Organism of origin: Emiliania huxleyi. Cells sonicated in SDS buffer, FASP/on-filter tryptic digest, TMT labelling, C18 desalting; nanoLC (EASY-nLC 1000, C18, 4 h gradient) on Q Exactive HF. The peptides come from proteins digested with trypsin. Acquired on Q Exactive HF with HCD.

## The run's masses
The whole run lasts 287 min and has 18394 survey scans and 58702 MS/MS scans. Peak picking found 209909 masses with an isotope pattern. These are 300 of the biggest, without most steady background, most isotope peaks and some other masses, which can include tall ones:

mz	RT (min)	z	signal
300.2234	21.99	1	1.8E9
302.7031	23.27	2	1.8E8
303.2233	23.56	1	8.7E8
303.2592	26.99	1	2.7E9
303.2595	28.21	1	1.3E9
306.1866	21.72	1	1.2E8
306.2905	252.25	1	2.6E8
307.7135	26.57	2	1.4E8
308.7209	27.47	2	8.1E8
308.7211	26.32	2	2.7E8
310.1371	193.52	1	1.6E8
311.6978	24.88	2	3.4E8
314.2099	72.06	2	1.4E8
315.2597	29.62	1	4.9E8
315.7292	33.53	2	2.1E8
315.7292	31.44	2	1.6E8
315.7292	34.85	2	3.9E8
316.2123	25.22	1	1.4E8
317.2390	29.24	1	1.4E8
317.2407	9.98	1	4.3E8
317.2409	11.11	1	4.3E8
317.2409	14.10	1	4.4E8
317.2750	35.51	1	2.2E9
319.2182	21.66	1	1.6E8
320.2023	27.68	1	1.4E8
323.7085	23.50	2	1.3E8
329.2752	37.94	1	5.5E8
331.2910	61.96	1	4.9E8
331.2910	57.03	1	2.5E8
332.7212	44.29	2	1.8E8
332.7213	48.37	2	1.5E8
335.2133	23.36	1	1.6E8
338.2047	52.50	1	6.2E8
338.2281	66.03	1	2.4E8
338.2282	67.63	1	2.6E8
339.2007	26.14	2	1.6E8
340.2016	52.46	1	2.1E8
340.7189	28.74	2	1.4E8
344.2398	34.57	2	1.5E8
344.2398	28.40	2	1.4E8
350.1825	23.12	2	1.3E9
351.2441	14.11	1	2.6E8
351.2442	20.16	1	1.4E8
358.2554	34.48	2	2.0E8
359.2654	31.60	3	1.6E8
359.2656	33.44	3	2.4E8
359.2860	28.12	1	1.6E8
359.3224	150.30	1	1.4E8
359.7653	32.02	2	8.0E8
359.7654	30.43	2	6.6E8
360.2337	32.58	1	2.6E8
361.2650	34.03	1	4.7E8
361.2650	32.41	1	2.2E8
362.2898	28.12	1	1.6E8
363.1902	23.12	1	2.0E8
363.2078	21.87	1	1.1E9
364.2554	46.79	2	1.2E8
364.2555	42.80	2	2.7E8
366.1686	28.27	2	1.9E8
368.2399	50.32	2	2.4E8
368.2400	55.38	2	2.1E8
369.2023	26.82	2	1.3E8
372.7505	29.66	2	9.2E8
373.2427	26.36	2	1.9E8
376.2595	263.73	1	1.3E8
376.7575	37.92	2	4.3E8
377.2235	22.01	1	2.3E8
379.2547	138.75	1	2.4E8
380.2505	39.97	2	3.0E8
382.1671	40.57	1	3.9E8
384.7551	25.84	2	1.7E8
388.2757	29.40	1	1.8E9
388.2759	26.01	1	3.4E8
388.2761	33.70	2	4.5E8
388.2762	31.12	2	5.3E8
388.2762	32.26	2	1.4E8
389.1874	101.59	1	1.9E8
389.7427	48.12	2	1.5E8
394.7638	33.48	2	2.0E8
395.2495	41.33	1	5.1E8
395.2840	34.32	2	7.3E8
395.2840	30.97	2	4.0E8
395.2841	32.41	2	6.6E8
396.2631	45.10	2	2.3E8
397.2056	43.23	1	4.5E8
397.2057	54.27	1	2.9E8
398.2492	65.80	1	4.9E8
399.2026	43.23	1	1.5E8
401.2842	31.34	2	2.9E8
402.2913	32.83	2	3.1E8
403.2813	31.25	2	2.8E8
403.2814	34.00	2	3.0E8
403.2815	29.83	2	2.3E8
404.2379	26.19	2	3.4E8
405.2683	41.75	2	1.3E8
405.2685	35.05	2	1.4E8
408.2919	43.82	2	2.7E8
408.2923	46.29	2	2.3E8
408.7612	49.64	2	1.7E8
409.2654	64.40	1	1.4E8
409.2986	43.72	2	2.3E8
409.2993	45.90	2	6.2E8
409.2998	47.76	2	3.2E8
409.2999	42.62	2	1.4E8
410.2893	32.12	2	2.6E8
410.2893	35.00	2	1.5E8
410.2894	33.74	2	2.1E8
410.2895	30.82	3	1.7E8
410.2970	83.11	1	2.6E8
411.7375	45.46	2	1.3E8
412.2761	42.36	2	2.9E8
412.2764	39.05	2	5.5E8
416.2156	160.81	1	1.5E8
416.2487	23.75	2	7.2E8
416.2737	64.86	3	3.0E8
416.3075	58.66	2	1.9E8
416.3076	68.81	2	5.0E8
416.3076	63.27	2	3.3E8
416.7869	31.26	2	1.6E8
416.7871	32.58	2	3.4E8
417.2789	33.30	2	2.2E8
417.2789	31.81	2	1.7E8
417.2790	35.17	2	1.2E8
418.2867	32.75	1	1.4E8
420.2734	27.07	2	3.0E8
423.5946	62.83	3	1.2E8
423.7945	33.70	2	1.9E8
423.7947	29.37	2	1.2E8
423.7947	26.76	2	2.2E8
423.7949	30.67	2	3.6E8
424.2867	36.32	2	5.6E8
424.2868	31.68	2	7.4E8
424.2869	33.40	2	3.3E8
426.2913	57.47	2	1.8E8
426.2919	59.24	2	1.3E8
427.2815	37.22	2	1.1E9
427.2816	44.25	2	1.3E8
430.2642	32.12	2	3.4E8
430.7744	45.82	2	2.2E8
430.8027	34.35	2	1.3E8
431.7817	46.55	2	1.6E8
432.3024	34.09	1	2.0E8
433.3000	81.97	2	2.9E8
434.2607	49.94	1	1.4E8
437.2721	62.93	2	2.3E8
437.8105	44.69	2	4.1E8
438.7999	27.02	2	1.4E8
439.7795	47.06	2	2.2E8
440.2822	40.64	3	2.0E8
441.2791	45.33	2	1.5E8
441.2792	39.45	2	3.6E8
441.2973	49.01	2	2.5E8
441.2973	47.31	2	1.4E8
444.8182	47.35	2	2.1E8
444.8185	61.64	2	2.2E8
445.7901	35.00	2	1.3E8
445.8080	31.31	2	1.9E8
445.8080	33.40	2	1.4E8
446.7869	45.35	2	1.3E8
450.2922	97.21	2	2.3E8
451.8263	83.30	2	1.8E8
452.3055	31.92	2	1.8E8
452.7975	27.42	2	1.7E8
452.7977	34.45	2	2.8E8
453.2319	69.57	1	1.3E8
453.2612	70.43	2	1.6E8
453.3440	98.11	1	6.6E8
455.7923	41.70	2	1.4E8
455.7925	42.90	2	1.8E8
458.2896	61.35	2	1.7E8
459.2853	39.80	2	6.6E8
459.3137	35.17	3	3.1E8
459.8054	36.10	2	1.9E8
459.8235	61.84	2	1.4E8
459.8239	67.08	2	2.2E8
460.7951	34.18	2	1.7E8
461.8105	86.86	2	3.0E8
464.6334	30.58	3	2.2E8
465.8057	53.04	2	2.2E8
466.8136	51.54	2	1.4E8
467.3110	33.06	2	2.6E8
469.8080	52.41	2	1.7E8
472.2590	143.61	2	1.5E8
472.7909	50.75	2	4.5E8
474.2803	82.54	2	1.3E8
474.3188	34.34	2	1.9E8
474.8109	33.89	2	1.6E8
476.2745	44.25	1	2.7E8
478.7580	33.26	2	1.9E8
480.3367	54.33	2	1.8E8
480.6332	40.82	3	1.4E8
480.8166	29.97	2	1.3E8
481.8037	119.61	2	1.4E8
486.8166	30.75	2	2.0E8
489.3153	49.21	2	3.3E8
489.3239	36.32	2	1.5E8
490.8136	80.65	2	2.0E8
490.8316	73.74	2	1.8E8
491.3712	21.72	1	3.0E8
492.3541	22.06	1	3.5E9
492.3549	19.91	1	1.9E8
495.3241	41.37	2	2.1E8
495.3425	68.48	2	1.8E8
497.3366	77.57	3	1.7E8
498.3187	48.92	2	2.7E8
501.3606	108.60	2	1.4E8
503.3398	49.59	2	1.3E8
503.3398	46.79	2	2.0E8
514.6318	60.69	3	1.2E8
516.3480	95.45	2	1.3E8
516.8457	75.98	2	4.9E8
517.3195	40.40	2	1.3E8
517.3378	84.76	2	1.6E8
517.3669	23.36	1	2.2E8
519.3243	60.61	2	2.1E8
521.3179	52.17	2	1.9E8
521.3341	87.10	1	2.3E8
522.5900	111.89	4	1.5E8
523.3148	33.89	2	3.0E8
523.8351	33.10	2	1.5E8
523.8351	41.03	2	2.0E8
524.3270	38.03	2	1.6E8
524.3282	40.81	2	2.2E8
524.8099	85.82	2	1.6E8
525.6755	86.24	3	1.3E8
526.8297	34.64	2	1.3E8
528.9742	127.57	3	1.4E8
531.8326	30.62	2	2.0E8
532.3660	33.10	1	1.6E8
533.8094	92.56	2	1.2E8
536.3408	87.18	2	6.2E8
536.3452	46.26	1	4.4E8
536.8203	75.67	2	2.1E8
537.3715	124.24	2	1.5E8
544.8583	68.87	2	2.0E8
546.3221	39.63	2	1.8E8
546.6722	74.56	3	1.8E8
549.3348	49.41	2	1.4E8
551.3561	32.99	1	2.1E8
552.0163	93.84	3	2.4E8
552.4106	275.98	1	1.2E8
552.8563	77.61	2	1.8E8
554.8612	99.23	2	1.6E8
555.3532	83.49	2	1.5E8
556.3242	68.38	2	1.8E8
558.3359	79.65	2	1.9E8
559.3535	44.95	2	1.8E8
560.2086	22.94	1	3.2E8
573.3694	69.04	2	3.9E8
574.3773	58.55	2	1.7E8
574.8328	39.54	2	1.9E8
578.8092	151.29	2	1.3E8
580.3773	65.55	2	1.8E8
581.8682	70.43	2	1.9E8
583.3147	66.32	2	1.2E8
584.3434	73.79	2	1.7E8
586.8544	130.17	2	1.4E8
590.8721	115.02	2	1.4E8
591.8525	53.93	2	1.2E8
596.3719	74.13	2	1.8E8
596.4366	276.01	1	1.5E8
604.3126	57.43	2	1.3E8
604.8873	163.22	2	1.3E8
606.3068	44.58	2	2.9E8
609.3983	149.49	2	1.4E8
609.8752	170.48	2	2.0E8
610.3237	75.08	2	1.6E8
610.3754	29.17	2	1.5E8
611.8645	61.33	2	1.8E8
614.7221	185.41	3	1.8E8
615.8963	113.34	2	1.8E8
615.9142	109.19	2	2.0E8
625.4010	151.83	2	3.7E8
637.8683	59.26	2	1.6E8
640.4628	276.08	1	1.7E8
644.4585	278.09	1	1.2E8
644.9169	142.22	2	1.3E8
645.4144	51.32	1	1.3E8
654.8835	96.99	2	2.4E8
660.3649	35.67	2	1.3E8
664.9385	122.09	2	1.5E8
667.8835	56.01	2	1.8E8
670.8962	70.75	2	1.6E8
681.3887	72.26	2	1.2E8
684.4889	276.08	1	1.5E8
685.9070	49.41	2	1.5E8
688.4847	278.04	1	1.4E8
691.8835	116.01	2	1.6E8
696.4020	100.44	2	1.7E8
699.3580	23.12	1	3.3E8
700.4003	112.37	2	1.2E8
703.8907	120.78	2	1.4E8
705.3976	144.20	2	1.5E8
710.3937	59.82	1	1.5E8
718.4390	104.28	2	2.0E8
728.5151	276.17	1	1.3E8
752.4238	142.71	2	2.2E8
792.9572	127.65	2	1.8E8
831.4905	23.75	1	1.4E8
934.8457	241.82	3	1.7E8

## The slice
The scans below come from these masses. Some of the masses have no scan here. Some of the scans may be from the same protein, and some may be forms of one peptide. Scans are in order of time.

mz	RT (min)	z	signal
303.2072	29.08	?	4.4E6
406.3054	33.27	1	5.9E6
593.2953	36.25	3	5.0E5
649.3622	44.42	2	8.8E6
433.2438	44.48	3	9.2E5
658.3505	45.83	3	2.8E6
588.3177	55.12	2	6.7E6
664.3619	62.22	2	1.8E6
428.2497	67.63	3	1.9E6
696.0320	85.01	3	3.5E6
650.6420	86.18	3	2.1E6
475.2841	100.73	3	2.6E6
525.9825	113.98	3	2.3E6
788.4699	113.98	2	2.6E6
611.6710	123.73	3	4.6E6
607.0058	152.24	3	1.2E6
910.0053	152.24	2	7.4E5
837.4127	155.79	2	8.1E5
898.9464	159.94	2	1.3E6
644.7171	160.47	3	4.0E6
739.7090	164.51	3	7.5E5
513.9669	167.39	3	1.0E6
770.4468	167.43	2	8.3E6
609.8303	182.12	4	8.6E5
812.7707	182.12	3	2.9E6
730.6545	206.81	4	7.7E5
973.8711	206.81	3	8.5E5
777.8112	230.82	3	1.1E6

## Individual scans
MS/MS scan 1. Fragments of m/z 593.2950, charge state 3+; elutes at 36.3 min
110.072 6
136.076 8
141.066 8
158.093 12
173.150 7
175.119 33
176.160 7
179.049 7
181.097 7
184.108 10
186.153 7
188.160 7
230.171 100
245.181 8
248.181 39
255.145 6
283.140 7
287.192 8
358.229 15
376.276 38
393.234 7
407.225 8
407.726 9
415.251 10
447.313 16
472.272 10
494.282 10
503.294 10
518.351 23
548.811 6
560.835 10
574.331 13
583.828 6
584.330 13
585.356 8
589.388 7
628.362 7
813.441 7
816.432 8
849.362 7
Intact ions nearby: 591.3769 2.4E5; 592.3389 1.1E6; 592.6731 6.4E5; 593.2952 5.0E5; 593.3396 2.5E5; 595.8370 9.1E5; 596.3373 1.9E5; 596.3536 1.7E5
Ranking: {"[+229.1629]-QM[+15.9949]DDNLGGQATQVR": "90%"}
Fragment annotation: y1-NH3 158.093, y1 175.119, whole tag 230.171, b1 358.229, y4 503.294, y5 574.331, y8 816.432, b5 849.362

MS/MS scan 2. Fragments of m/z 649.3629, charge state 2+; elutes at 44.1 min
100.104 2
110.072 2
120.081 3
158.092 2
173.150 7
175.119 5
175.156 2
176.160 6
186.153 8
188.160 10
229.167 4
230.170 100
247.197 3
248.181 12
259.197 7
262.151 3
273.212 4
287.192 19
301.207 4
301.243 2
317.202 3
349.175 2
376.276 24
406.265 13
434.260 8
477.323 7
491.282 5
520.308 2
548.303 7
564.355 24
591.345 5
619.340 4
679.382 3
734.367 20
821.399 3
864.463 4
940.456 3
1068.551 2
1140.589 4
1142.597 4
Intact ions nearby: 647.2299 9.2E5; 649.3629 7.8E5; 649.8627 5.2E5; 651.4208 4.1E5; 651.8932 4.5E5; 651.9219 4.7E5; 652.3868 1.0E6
Ranking: {"[+229.1629]-GFGGADSTK[+229.1629]": "99%"}
Fragment annotation: Imm-F 120.081, whole tag 230.170, a1 259.197, b1 287.192, y1 376.276, a2 406.265, b2 434.260, y2 477.323, b3 491.282, a4 520.308, b4 548.303, y3 564.355, a5 591.345, b5 619.340, y4 679.382, b6 734.367, b7 821.399, y7 864.463

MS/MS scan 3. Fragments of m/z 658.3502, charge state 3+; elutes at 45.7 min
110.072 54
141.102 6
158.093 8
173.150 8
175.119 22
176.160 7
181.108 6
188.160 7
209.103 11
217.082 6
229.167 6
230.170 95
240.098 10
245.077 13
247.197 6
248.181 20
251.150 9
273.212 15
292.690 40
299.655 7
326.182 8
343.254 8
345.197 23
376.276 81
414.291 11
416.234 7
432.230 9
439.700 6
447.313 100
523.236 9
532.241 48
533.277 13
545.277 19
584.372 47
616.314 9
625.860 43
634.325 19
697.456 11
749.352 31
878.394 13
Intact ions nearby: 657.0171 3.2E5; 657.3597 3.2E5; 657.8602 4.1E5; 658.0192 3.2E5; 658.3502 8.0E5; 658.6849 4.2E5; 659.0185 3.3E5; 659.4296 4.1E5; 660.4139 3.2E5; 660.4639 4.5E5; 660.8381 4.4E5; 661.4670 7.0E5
Ranking: {"[+229.1629]-DSTTDEQGAAALHAK[+229.1629]": "99%"}
Fragment annotation: Imm-H 110.072, internal HA-CO 181.108, internal HA 209.103, internal TD 217.082, whole tag 230.170, internal DE 245.077, internal LH 251.150, y3++ 292.690, b1 345.197, y1 376.276, b2 432.230, y2 447.313, b3 533.277, y3 584.372, b4-H2O 616.314, b4 634.325, y4 697.456, b5 749.352, b6 878.394

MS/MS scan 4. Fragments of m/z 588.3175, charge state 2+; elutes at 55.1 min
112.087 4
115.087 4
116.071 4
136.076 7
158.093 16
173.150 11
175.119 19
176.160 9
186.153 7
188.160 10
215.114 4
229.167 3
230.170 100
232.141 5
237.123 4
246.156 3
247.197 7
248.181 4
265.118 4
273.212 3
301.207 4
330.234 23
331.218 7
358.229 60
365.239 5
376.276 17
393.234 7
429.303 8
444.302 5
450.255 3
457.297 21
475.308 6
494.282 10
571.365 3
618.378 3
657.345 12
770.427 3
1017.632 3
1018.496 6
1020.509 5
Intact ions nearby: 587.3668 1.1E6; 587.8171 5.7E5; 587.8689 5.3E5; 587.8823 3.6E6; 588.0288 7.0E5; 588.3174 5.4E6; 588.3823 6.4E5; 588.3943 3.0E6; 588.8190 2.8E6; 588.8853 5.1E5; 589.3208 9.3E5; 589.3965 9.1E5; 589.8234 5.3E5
Ranking: {"[+229.1629]-YTYLSSGR": "99%"}
Fragment annotation: Imm-R-NH3 112.087, Imm-Y 136.076, y1-NH3 158.093, y1 175.119, y2-NH3 215.114, whole tag 230.170, y2 232.141, a1 365.239, b1 393.234, b2 494.282, b3 657.345, b4 770.427

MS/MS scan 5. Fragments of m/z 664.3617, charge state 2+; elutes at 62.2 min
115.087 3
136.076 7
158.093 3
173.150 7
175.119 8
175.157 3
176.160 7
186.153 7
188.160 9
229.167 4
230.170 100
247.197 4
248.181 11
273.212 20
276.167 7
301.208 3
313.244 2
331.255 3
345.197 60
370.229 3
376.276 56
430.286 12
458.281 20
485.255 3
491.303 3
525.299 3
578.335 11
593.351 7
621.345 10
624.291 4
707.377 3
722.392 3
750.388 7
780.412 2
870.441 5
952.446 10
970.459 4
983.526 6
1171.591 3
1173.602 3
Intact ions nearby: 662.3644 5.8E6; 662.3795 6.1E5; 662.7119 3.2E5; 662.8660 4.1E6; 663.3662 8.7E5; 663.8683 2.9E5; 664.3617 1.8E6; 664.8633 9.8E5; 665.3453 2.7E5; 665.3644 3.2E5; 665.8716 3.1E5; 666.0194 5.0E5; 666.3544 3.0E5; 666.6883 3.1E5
Ranking: {"[+229.1629]-DLYESDK[+229.1629]": "99%"}
Fragment annotation: Imm-Y 136.076, whole tag 230.170, b1 345.197, y1 376.276, a2 430.286, b2 458.281, y2 491.303, y3 578.335, a3 593.351, b3 621.345, y4 707.377, a4 722.392, b4 750.388, y5 870.441, b6 952.446, y6 983.526

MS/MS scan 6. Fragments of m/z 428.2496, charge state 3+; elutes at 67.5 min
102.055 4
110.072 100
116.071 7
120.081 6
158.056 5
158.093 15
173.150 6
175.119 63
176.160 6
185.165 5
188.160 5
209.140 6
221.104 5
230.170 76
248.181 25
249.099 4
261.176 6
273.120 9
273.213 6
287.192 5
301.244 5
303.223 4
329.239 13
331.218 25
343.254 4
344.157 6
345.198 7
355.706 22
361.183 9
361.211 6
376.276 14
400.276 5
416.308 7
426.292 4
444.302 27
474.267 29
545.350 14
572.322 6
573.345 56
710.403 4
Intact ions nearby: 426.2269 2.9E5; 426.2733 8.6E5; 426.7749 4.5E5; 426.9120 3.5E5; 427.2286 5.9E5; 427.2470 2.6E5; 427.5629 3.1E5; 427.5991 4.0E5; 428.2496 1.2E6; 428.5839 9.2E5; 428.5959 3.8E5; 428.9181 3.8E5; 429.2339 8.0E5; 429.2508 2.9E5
Ranking: {"[+229.1629]-TLEHVLADR": "99%"}
Fragment annotation: Imm-E 102.055, Imm-H 110.072, y1-NH3 158.093, y1 175.119, whole tag 230.170, y2-NH3 273.120, a1 303.223, b1 331.218, y3-NH3 344.157, b4++ 355.706, y3 361.183, a2 416.308, b2-H2O 426.292, b2 444.302, y4 474.267, a3 545.350, b3 573.345, b4 710.403

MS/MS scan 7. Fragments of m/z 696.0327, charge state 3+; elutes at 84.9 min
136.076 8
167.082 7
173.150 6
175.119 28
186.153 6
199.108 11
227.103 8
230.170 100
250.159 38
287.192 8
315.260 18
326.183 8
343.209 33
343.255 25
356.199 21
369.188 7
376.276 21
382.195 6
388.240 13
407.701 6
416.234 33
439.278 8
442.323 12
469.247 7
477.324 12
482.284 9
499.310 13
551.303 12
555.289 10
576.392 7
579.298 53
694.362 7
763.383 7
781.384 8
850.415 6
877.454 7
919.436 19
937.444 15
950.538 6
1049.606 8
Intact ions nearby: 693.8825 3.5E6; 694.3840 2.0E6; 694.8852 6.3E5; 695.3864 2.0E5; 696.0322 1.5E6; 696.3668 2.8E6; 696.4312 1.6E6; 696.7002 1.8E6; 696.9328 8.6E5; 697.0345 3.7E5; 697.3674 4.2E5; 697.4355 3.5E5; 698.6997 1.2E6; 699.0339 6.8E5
Ranking: {"[+229.1629]-GEYPSSSVLPEPDRPAR": "99%"}
Fragment annotation: Imm-Y 136.076, y1 175.119, internal PE-CO 199.108, internal PE 227.103, whole tag 230.170, y4++ 250.159, b1 287.192, y3-NH3 326.183, y3 343.209, y6++ 356.199, internal PDR 369.188, a2 388.240, b2 416.234, y8++ 469.247, y4-NH3 482.284, y4 499.310, a3 551.303, b3 579.298, y6-NH3 694.362, b5 763.383, b6 850.415, b7-H2O 919.436, b7 937.444

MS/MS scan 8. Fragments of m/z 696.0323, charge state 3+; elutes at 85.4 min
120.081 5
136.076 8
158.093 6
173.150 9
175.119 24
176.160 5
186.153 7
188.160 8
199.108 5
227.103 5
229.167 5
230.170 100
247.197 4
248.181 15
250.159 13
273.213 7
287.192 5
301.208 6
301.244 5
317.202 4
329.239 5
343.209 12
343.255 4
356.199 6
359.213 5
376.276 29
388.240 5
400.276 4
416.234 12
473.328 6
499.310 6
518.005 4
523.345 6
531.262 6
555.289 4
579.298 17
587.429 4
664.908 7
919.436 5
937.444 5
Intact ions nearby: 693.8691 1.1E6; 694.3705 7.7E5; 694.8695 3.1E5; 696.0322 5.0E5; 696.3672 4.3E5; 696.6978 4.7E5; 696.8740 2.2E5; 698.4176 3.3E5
The same precursor as scan 7. Recurring here: that scan's b2, b3, b7, y1, y3, y4, y4++ and y6++.
Ranking: {"[+229.1629]-GEYPSSSVLPEPDRPAR": "99%"}
Fragment annotation: Imm-Y 136.076, y1-NH3 158.093, y1 175.119, whole tag 230.170, y4++ 250.159, b1 287.192, y3 343.209, y6++ 356.199, a2 388.240, b2 416.234, y4 499.310, b3 579.298, b7-H2O 919.436, b7 937.444

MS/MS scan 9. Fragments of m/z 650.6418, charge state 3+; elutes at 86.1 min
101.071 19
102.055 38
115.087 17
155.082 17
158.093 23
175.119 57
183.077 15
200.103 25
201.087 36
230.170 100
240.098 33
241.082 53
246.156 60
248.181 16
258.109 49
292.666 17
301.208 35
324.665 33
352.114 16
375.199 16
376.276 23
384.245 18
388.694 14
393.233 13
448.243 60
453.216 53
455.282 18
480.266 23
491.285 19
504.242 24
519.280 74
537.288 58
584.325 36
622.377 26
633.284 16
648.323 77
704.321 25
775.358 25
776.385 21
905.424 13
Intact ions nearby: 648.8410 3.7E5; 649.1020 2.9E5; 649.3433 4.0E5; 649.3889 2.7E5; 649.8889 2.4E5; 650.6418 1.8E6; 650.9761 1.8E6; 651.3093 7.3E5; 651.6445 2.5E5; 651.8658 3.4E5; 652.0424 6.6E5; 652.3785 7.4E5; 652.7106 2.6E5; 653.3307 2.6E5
Ranking: {"[+229.1629]-AM[+15.9949]AEQEAAQAAEEEAR": "99%"}
Fragment annotation: Imm-Q 101.071, Imm-E 102.055, y1-NH3 158.093, y1 175.119, internal AE-H2O 183.077, internal AQ 200.103, internal AE 201.087, whole tag 230.170, internal EQ-H2O 240.098, y2 246.156, internal EQ 258.109, b1 301.208, y3 375.199, b2-CH4SO 384.245, b2 448.243, b3-CH4SO 455.282, a3 491.285, y4 504.242, b3 519.280, b4-CH4SO 584.325, y5 633.284, b4 648.323, y6 704.321, y7 775.358, b5 776.385, b6 905.424

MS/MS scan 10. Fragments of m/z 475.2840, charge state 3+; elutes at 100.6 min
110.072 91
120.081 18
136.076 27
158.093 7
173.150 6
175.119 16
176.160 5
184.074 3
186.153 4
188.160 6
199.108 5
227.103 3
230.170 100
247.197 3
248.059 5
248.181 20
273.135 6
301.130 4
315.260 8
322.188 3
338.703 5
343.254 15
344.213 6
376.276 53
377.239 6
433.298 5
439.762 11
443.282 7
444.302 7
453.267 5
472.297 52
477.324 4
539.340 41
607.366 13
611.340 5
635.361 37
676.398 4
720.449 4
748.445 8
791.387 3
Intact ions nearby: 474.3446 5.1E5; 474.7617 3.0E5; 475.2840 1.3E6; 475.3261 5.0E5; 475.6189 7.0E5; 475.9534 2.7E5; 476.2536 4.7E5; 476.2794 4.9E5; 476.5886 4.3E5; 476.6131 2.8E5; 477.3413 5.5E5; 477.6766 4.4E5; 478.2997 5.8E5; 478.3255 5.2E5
Ranking: {"[+229.1629]-IEYIHYK[+229.1629]": "98%"}
Fragment annotation: Imm-H 110.072, Imm-Y 136.076, whole tag 230.170, internal HY-CO 273.135, internal HY 301.130, a1 315.260, y3++ 338.703, b1 343.254, y1 376.276, a2 444.302, b2 472.297, y2 539.340, a3 607.366, b3 635.361, y3 676.398, a4 720.449, b4 748.445

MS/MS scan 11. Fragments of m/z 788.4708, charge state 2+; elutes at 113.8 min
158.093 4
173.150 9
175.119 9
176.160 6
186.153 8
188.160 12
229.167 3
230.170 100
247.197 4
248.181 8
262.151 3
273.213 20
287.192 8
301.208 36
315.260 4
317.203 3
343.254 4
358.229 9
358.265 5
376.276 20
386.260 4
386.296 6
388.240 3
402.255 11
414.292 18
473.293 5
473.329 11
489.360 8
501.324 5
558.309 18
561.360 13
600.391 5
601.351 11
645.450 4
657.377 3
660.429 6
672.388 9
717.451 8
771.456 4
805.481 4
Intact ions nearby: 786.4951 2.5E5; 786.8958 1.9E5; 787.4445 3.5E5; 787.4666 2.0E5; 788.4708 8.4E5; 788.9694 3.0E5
Ranking: {"[+229.1629]-ATAQAVC[+57.0215]GVLK[+229.1629]": "99%"}
Fragment annotation: whole tag 230.170, a1 273.213, b1 301.208, y1-H2O 358.265, y1 376.276, b2 402.255, b3 473.293, y2 489.360, b4 601.351, y4 645.450, b5 672.388, b6 771.456, y5 805.481

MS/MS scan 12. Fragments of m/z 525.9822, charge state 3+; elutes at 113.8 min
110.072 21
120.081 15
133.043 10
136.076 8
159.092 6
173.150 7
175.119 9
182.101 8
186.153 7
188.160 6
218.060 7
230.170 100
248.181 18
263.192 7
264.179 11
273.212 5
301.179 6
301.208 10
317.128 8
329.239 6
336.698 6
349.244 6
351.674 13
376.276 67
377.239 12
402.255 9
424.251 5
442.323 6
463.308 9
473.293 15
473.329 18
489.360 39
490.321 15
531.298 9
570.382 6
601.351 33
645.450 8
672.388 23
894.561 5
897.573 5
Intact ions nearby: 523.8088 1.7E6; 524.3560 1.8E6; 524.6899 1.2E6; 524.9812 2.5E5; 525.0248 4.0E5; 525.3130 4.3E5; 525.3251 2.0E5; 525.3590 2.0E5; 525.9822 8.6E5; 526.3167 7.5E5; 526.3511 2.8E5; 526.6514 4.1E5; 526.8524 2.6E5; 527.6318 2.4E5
The same neutral mass as scan 11, in a different charge state and at about the same time. Shared peaks include scan 11's b1, b2, b3, b4, b5, y1, y2 and y4.
Ranking: {"[+229.1629]-ATAQAVC[+57.0215]GVLK[+229.1629]": "99%"}
Fragment annotation: Imm-C(cam) 133.043, whole tag 230.170, a1 273.212, b1 301.208, internal VC[+57.0215]G 317.128, y1 376.276, b2 402.255, b3 473.293, y2 489.360, b4 601.351, y4 645.450, b5 672.388

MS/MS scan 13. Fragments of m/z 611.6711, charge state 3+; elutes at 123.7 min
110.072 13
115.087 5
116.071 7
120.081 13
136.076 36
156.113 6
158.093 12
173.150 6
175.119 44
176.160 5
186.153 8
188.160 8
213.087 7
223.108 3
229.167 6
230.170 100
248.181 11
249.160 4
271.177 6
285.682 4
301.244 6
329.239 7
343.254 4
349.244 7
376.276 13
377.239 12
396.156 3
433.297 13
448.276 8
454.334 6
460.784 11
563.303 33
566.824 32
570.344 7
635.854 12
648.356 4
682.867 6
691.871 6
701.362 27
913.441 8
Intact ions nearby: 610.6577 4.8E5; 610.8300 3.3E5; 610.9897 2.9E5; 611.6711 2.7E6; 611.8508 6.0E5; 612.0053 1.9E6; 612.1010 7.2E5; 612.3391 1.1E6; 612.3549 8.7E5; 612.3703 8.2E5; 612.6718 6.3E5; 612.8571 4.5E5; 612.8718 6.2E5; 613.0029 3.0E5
Ranking: {"[+229.1629]-FADK[+229.1629]PDYSYLR": "99%"}
Fragment annotation: Imm-F 120.081, Imm-Y 136.076, y1-NH3 158.093, y1 175.119, internal PD 213.087, whole tag 230.170, y2-NH3 271.177, a1 349.244, b1 377.239, b2 448.276, b4++ 460.784, b3 563.303, b6++ 566.824, internal DK[+229.1629]P 570.344, y8++ 635.854, b7++ 648.356, b8-H2O++ 682.867, b8++ 691.871, y5 701.362, y7 913.441

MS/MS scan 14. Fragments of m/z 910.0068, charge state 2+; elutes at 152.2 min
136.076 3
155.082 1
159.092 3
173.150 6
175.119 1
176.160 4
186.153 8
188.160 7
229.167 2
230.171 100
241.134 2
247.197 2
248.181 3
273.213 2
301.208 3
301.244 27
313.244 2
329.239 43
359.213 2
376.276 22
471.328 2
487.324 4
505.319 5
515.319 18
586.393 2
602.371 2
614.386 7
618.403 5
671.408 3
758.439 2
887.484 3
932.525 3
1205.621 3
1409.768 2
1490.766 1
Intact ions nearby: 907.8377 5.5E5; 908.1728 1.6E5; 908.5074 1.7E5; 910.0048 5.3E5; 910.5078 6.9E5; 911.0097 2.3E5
Ranking: {"[+229.1629]-VWVGSEANELEK[+229.1629]": "99%"}
Fragment annotation: Imm-W 159.092, whole tag 230.171, a1 301.244, b1 329.239, y1 376.276, a2 487.324, y2 505.319, b2 515.319, a3 586.393, b3 614.386, y3 618.403, b4 671.408, b5 758.439, b6 887.484, y6 932.525, y9 1205.621, y11 1490.766

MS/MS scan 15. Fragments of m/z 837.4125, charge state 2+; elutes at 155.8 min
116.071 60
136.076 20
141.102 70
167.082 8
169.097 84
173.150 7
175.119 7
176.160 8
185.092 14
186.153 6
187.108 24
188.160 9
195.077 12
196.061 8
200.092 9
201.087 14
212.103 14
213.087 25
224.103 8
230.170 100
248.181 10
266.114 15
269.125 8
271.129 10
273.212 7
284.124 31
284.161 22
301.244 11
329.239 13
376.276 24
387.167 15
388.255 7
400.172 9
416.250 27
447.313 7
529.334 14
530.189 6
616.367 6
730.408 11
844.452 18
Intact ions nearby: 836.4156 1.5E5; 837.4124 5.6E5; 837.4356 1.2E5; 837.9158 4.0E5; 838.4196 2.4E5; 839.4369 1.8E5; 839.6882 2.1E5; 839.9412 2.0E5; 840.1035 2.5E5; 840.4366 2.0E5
Ranking: {"[+229.1629]-WISNNPNGYDPAP": "95%"}
Fragment annotation: y1 116.071, Imm-Y 136.076, y2-H2O 169.097, y2 187.108, whole tag 230.170, internal PNG 269.125, internal DPA 284.124, y3 284.161, a1 388.255, b1 416.250, b2 529.334, b3 616.367, b4 730.408, b5 844.452

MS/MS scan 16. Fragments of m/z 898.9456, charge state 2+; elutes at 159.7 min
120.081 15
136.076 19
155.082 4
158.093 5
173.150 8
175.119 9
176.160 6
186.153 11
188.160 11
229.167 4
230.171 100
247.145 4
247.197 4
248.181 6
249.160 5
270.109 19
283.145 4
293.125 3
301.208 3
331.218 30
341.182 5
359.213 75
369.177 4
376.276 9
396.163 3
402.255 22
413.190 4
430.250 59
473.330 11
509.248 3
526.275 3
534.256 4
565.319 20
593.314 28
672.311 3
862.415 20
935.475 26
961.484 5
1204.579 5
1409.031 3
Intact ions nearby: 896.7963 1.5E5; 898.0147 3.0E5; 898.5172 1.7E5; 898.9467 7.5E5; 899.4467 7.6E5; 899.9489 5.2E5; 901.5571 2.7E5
Ranking: none found

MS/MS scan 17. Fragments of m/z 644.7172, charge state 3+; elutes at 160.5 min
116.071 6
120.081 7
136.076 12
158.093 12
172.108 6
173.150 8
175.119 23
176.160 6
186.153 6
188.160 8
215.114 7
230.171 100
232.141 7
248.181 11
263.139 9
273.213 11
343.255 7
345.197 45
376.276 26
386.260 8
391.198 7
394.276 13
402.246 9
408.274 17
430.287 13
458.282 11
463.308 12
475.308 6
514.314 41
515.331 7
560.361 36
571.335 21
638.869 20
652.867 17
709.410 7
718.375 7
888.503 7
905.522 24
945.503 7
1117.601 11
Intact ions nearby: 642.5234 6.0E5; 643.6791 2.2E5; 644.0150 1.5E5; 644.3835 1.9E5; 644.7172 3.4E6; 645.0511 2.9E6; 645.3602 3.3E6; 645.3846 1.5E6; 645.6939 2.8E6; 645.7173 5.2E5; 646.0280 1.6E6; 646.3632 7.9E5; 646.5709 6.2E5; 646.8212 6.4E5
Ranking: {"[+229.1629]-DIK[+229.1629]PDNYLIGLGR": "99%"}
Fragment annotation: Imm-Y 136.076, y1-NH3 158.093, y1 175.119, y2-NH3 215.114, whole tag 230.171, y2 232.141, b1 345.197, internal NYL 391.198, y4 402.246, b3++ 408.274, a2 430.287, b2 458.282, b5++ 514.314, y5 515.331, b6++ 571.335, b7++ 652.867, b8++ 709.410, y8 905.522, y10 1117.601

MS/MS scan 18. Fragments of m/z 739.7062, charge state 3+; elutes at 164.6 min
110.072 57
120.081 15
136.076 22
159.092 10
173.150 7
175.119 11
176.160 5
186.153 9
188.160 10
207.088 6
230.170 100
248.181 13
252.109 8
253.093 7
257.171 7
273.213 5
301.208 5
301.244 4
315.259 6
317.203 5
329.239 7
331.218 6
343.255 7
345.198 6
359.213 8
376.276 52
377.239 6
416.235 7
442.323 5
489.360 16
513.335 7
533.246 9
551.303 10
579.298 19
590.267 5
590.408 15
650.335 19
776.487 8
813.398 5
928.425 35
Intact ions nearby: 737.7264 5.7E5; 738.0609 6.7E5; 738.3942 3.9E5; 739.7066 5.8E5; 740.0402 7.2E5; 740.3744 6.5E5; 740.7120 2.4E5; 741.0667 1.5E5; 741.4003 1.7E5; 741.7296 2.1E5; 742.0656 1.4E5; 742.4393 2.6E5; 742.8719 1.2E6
Ranking: {"[+229.1629]-EGYAYDHNFDWTLK[+229.1629]": "99%"}
Fragment annotation: Imm-H 110.072, Imm-F 120.081, Imm-Y 136.076, Imm-W 159.092, whole tag 230.170, internal HN 252.109, internal DH 253.093, a1 331.218, b1 359.213, y1 376.276, b2 416.235, y2 489.360, b7++ 533.246, a3 551.303, b3 579.298, b8++ 590.267, y3 590.408, b4 650.335, y4 776.487, b5 813.398, b6 928.425

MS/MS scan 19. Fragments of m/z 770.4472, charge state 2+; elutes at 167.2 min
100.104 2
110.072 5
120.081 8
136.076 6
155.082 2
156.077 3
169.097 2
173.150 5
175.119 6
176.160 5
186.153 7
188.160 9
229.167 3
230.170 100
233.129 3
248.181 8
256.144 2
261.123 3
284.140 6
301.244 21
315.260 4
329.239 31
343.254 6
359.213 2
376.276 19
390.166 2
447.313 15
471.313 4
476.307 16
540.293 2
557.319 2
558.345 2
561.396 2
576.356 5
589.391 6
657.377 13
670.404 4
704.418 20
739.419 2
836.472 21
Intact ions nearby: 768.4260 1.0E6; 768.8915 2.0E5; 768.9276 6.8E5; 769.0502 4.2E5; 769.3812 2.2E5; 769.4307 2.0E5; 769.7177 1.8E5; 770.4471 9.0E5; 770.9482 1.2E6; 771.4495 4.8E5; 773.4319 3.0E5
Ranking: {"[+229.1629]-VFLDPYEAK[+229.1629]": "99%"}
Fragment annotation: Imm-F 120.081, Imm-Y 136.076, whole tag 230.170, internal PY-CO 233.129, internal PY 261.123, a1 301.244, b1 329.239, y1 376.276, internal PYE 390.166, y2 447.313, b2 476.307, y3-H2O 558.345, a3 561.396, y3 576.356, b3 589.391, b4 704.418, y4 739.419, y5 836.472

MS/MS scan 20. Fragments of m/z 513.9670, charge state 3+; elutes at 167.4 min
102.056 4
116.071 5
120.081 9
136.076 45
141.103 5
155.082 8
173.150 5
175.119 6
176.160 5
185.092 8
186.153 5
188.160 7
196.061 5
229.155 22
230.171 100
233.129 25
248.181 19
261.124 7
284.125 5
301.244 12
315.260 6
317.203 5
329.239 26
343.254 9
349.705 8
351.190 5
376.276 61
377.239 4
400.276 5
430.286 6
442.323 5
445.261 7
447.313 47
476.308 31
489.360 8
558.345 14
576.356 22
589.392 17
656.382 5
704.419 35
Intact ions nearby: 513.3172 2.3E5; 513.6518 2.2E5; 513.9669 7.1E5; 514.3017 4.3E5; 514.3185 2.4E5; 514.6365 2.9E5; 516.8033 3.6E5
Same neutral mass as scan 19, in a different charge state and at about the same time. The peaks in common include scan 19's b1, b2, b3, b4, y1, y2 and y3.
Ranking: {"[+229.1629]-VFLDPYEAK[+229.1629]": "99%"}
Fragment annotation: Imm-E 102.056, Imm-F 120.081, Imm-Y 136.076, whole tag 230.171, internal PY-CO 233.129, internal PY 261.124, a1 301.244, b1 329.239, y1 376.276, y2-NH3 430.286, y2 447.313, b2 476.308, y3-H2O 558.345, y3 576.356, b3 589.392, b4 704.419

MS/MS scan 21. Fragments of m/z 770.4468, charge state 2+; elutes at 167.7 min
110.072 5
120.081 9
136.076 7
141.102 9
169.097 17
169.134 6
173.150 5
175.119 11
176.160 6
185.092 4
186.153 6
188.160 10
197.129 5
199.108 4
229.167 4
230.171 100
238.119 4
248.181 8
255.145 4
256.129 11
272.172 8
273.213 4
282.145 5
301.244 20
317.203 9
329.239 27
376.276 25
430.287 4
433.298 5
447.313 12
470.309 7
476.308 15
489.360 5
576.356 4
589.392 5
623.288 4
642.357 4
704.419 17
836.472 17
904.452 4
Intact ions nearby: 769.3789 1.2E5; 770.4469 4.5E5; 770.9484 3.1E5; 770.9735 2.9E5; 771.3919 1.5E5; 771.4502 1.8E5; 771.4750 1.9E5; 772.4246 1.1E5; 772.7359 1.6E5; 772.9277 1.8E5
Same neutral mass as scan 20, at another charge and at about the same time. Shared peaks include scan 20's b1, b2, b3, b4, y1, y2 and y3.
Ranking: {"[+229.1629]-VFLDPYEAK[+229.1629]": "99%"}
Fragment annotation: Imm-F 120.081, Imm-Y 136.076, whole tag 230.171, a1 301.244, b1 329.239, y1 376.276, y2-NH3 430.287, y2 447.313, b2 476.308, y3 576.356, b3 589.392, b4 704.419, y5 836.472

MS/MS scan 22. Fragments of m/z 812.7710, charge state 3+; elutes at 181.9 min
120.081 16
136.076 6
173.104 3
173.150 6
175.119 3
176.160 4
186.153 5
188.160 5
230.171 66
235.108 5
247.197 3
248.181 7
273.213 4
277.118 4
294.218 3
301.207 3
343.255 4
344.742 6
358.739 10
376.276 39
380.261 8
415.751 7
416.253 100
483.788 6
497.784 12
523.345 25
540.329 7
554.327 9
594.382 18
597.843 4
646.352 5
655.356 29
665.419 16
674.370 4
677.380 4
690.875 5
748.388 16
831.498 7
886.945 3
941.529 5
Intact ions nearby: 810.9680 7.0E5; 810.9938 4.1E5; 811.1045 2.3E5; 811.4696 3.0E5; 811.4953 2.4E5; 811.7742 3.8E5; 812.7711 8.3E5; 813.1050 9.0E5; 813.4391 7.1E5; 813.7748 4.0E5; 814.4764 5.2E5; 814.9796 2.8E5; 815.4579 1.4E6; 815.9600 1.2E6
Ranking: {"[+229.1629]-K[+229.1629]EDYLSDADFEAAFK[+229.1629]": "99%"}
Fragment annotation: Imm-F 120.081, Imm-Y 136.076, whole tag 230.171, internal FE 277.118, b1++ 294.218, b2++ 358.739, y1 376.276, b3++ 416.253, b4++ 497.784, y2 523.345, b5++ 554.327, y3 594.382, b6++ 597.843, b7-H2O++ 646.352, b7++ 655.356, y4 665.419, b8++ 690.875, b9++ 748.388, b3 831.498, y6 941.529

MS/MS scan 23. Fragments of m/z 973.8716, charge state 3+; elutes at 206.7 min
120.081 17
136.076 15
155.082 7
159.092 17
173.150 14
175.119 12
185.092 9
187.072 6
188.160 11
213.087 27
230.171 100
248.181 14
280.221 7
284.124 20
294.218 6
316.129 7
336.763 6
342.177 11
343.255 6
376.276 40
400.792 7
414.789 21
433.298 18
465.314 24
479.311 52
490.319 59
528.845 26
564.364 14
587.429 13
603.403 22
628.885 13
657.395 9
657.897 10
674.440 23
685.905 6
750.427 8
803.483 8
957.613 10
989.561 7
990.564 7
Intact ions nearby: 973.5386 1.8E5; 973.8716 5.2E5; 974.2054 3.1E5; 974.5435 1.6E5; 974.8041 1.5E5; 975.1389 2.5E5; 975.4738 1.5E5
Ranking: {"[+229.1629]-K[+229.1629]LQEVAEGGEPDAFWEALGGK[+229.1629] isolated at M+1": "99%"}
Fragment annotation: Imm-F 120.081, Imm-W 159.092, internal PD-CO 185.092, internal EG 187.072, internal PD 213.087, whole tag 230.171, internal GEP 284.124, b1++ 294.218, internal WE 316.129, y1 376.276, b3++ 414.789, y2 433.298, b4++ 479.311, y3 490.319, b5++ 528.845, b6++ 564.364, b1 587.429, y4 603.403, b7++ 628.885, b8++ 657.395, b8++ 13C 657.897, y5 674.440, b9++ 685.905, b10++ 750.427, y6 803.483, b4 957.613, y7 989.561, y7 13C 990.564

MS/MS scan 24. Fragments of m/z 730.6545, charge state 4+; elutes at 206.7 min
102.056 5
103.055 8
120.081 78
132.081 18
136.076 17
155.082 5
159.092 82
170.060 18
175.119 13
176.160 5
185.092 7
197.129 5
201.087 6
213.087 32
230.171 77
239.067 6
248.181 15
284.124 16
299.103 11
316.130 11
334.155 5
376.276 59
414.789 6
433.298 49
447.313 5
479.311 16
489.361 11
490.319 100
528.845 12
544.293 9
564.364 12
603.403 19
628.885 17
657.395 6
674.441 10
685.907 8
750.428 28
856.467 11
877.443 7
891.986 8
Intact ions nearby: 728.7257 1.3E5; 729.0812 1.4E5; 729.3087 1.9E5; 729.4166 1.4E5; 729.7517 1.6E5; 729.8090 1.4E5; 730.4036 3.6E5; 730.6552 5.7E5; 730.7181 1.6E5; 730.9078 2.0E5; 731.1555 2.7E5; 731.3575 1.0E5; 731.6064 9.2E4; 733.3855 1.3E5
Ranking: {"[+229.1629]-K[+229.1629]LQEVAEGGEPDAFWEALGGK[+229.1629] isolated at M+1": "99%"}
Fragment annotation: Imm-E 102.056, Imm-F 120.081, Imm-W 159.092, internal PD-CO 185.092, internal AE 201.087, internal PD 213.087, whole tag 230.171, internal GEP 284.124, internal WE 316.130, internal FW 334.155, y1 376.276, b3++ 414.789, y2 433.298, b4++ 479.311, y3 490.319, b5++ 528.845, b6++ 564.364, y4 603.403, b7++ 628.885, b8++ 657.395, y5 674.441, b9++ 685.907, b10++ 750.428, b12++ 856.467, b13++ 891.986

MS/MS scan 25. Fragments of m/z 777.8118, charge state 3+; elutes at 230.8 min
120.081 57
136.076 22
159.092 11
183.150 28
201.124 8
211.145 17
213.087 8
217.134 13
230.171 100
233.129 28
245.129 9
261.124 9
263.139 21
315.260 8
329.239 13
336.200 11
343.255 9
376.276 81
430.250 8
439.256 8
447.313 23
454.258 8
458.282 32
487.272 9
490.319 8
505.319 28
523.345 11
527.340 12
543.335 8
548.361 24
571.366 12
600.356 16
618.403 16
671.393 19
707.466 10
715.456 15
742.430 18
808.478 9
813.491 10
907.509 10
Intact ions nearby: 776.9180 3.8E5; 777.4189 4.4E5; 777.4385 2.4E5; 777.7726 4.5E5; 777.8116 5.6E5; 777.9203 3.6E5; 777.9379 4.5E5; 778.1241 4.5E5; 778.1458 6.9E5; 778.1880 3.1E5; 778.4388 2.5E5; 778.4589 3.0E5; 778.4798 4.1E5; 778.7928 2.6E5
Ranking: {"[+229.1629]-IDLLEPEK[+229.1629]LDALFK[+229.1629]": "99%"}
Fragment annotation: Imm-F 120.081, whole tag 230.171, a1 315.260, b1 343.255, y1 376.276, b2 458.282, y2 523.345, b3 571.366, y4 707.466, b5 813.491

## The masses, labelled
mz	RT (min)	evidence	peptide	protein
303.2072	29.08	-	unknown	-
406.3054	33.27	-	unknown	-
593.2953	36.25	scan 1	[+229.1629]-QM[+15.9949]DDNLGGQATQVR	Gelsolin with villin headpeace (R1DUQ5)
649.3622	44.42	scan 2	[+229.1629]-GFGGADSTK[+229.1629]	Gelsolin with villin headpeace (R1DUQ5)
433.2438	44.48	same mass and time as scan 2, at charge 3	[+229.1629]-GFGGADSTK[+229.1629]	Gelsolin with villin headpeace (R1DUQ5)
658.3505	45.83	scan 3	[+229.1629]-DSTTDEQGAAALHAK[+229.1629]	Gelsolin with villin headpeace (R1DUQ5)
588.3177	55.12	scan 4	[+229.1629]-YTYLSSGR	Gelsolin with villin headpeace (R1DUQ5)
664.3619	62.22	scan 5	[+229.1629]-DLYESDK[+229.1629]	UDP-glucose 4-epimerase (A0A6V2MQA7)
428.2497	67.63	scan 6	[+229.1629]-TLEHVLADR	UDP-glucose 4-epimerase (A0A6V2MQA7)
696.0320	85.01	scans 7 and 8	[+229.1629]-GEYPSSSVLPEPDRPAR	Gelsolin with villin headpeace (R1DUQ5)
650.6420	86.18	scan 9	[+229.1629]-AM[+15.9949]AEQEAAQAAEEEAR	Gelsolin with villin headpeace (R1DUQ5)
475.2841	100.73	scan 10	[+229.1629]-IEYIHYK[+229.1629]	non-specific serine/threonine protein kinase (R1DNC0)
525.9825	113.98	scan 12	[+229.1629]-ATAQAVC[+57.0215]GVLK[+229.1629]	Gelsolin with villin headpeace (R1DUQ5)
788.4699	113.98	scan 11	[+229.1629]-ATAQAVC[+57.0215]GVLK[+229.1629]	Gelsolin with villin headpeace (R1DUQ5)
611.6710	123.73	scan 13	[+229.1629]-FADK[+229.1629]PDYSYLR	non-specific serine/threonine protein kinase (R1DNC0)
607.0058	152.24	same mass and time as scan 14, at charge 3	[+229.1629]-VWVGSEANELEK[+229.1629]	Gelsolin with villin headpeace (R1DUQ5)
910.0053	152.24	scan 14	[+229.1629]-VWVGSEANELEK[+229.1629]	Gelsolin with villin headpeace (R1DUQ5)
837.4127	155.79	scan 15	[+229.1629]-WISNNPNGYDPAP	UDP-glucose 4-epimerase (A0A6V2MQA7)
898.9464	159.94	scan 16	unknown	-
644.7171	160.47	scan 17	[+229.1629]-DIK[+229.1629]PDNYLIGLGR	non-specific serine/threonine protein kinase (R1DNC0)
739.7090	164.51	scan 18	[+229.1629]-EGYAYDHNFDWTLK[+229.1629]	non-specific serine/threonine protein kinase (R1DNC0)
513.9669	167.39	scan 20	[+229.1629]-VFLDPYEAK[+229.1629]	Gelsolin with villin headpeace (R1DUQ5)
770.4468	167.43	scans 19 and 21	[+229.1629]-VFLDPYEAK[+229.1629]	Gelsolin with villin headpeace (R1DUQ5)
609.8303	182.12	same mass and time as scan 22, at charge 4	[+229.1629]-K[+229.1629]EDYLSDADFEAAFK[+229.1629]	Gelsolin with villin headpeace (R1DUQ5)
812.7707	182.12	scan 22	[+229.1629]-K[+229.1629]EDYLSDADFEAAFK[+229.1629]	Gelsolin with villin headpeace (R1DUQ5)
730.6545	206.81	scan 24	[+229.1629]-K[+229.1629]LQEVAEGGEPDAFWEALGGK[+229.1629] isolated at M+1	Gelsolin with villin headpeace (R1DUQ5)
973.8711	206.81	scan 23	[+229.1629]-K[+229.1629]LQEVAEGGEPDAFWEALGGK[+229.1629] isolated at M+1	Gelsolin with villin headpeace (R1DUQ5)
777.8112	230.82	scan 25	[+229.1629]-IDLLEPEK[+229.1629]LDALFK[+229.1629]	UDP-glucose 4-epimerase (A0A6V2MQA7)

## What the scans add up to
- Scans 1, 2, 3, 4, 7, 8, 9, 11, 12, 14, 19, 20, 21, 22, 23 and 24: 11 peptides of Gelsolin with villin headpeace (EMIHUDRAFT_417468, R1DUQ5). These scans cover residues 419-426, 438-466, 516-524, 563-573, 577-614, 654-665, 713-721, 725-740 and 819-833 of its 857 residues.
- Scans 5, 6, 15 and 25: 4 peptides of UDP-glucose 4-epimerase (EHUX00137_LOCUS6735, A0A6V2MQA7). These scans cover residues 89-102, 198-204, 319-327 and 364-376 of its 376 residues.
- Scans 10, 13, 17 and 18: 4 peptides of non-specific serine/threonine protein kinase (EMIHUDRAFT_356218, R1DNC0). These scans cover residues 119-125, 131-143, 263-273 and 283-296 of its 314 residues.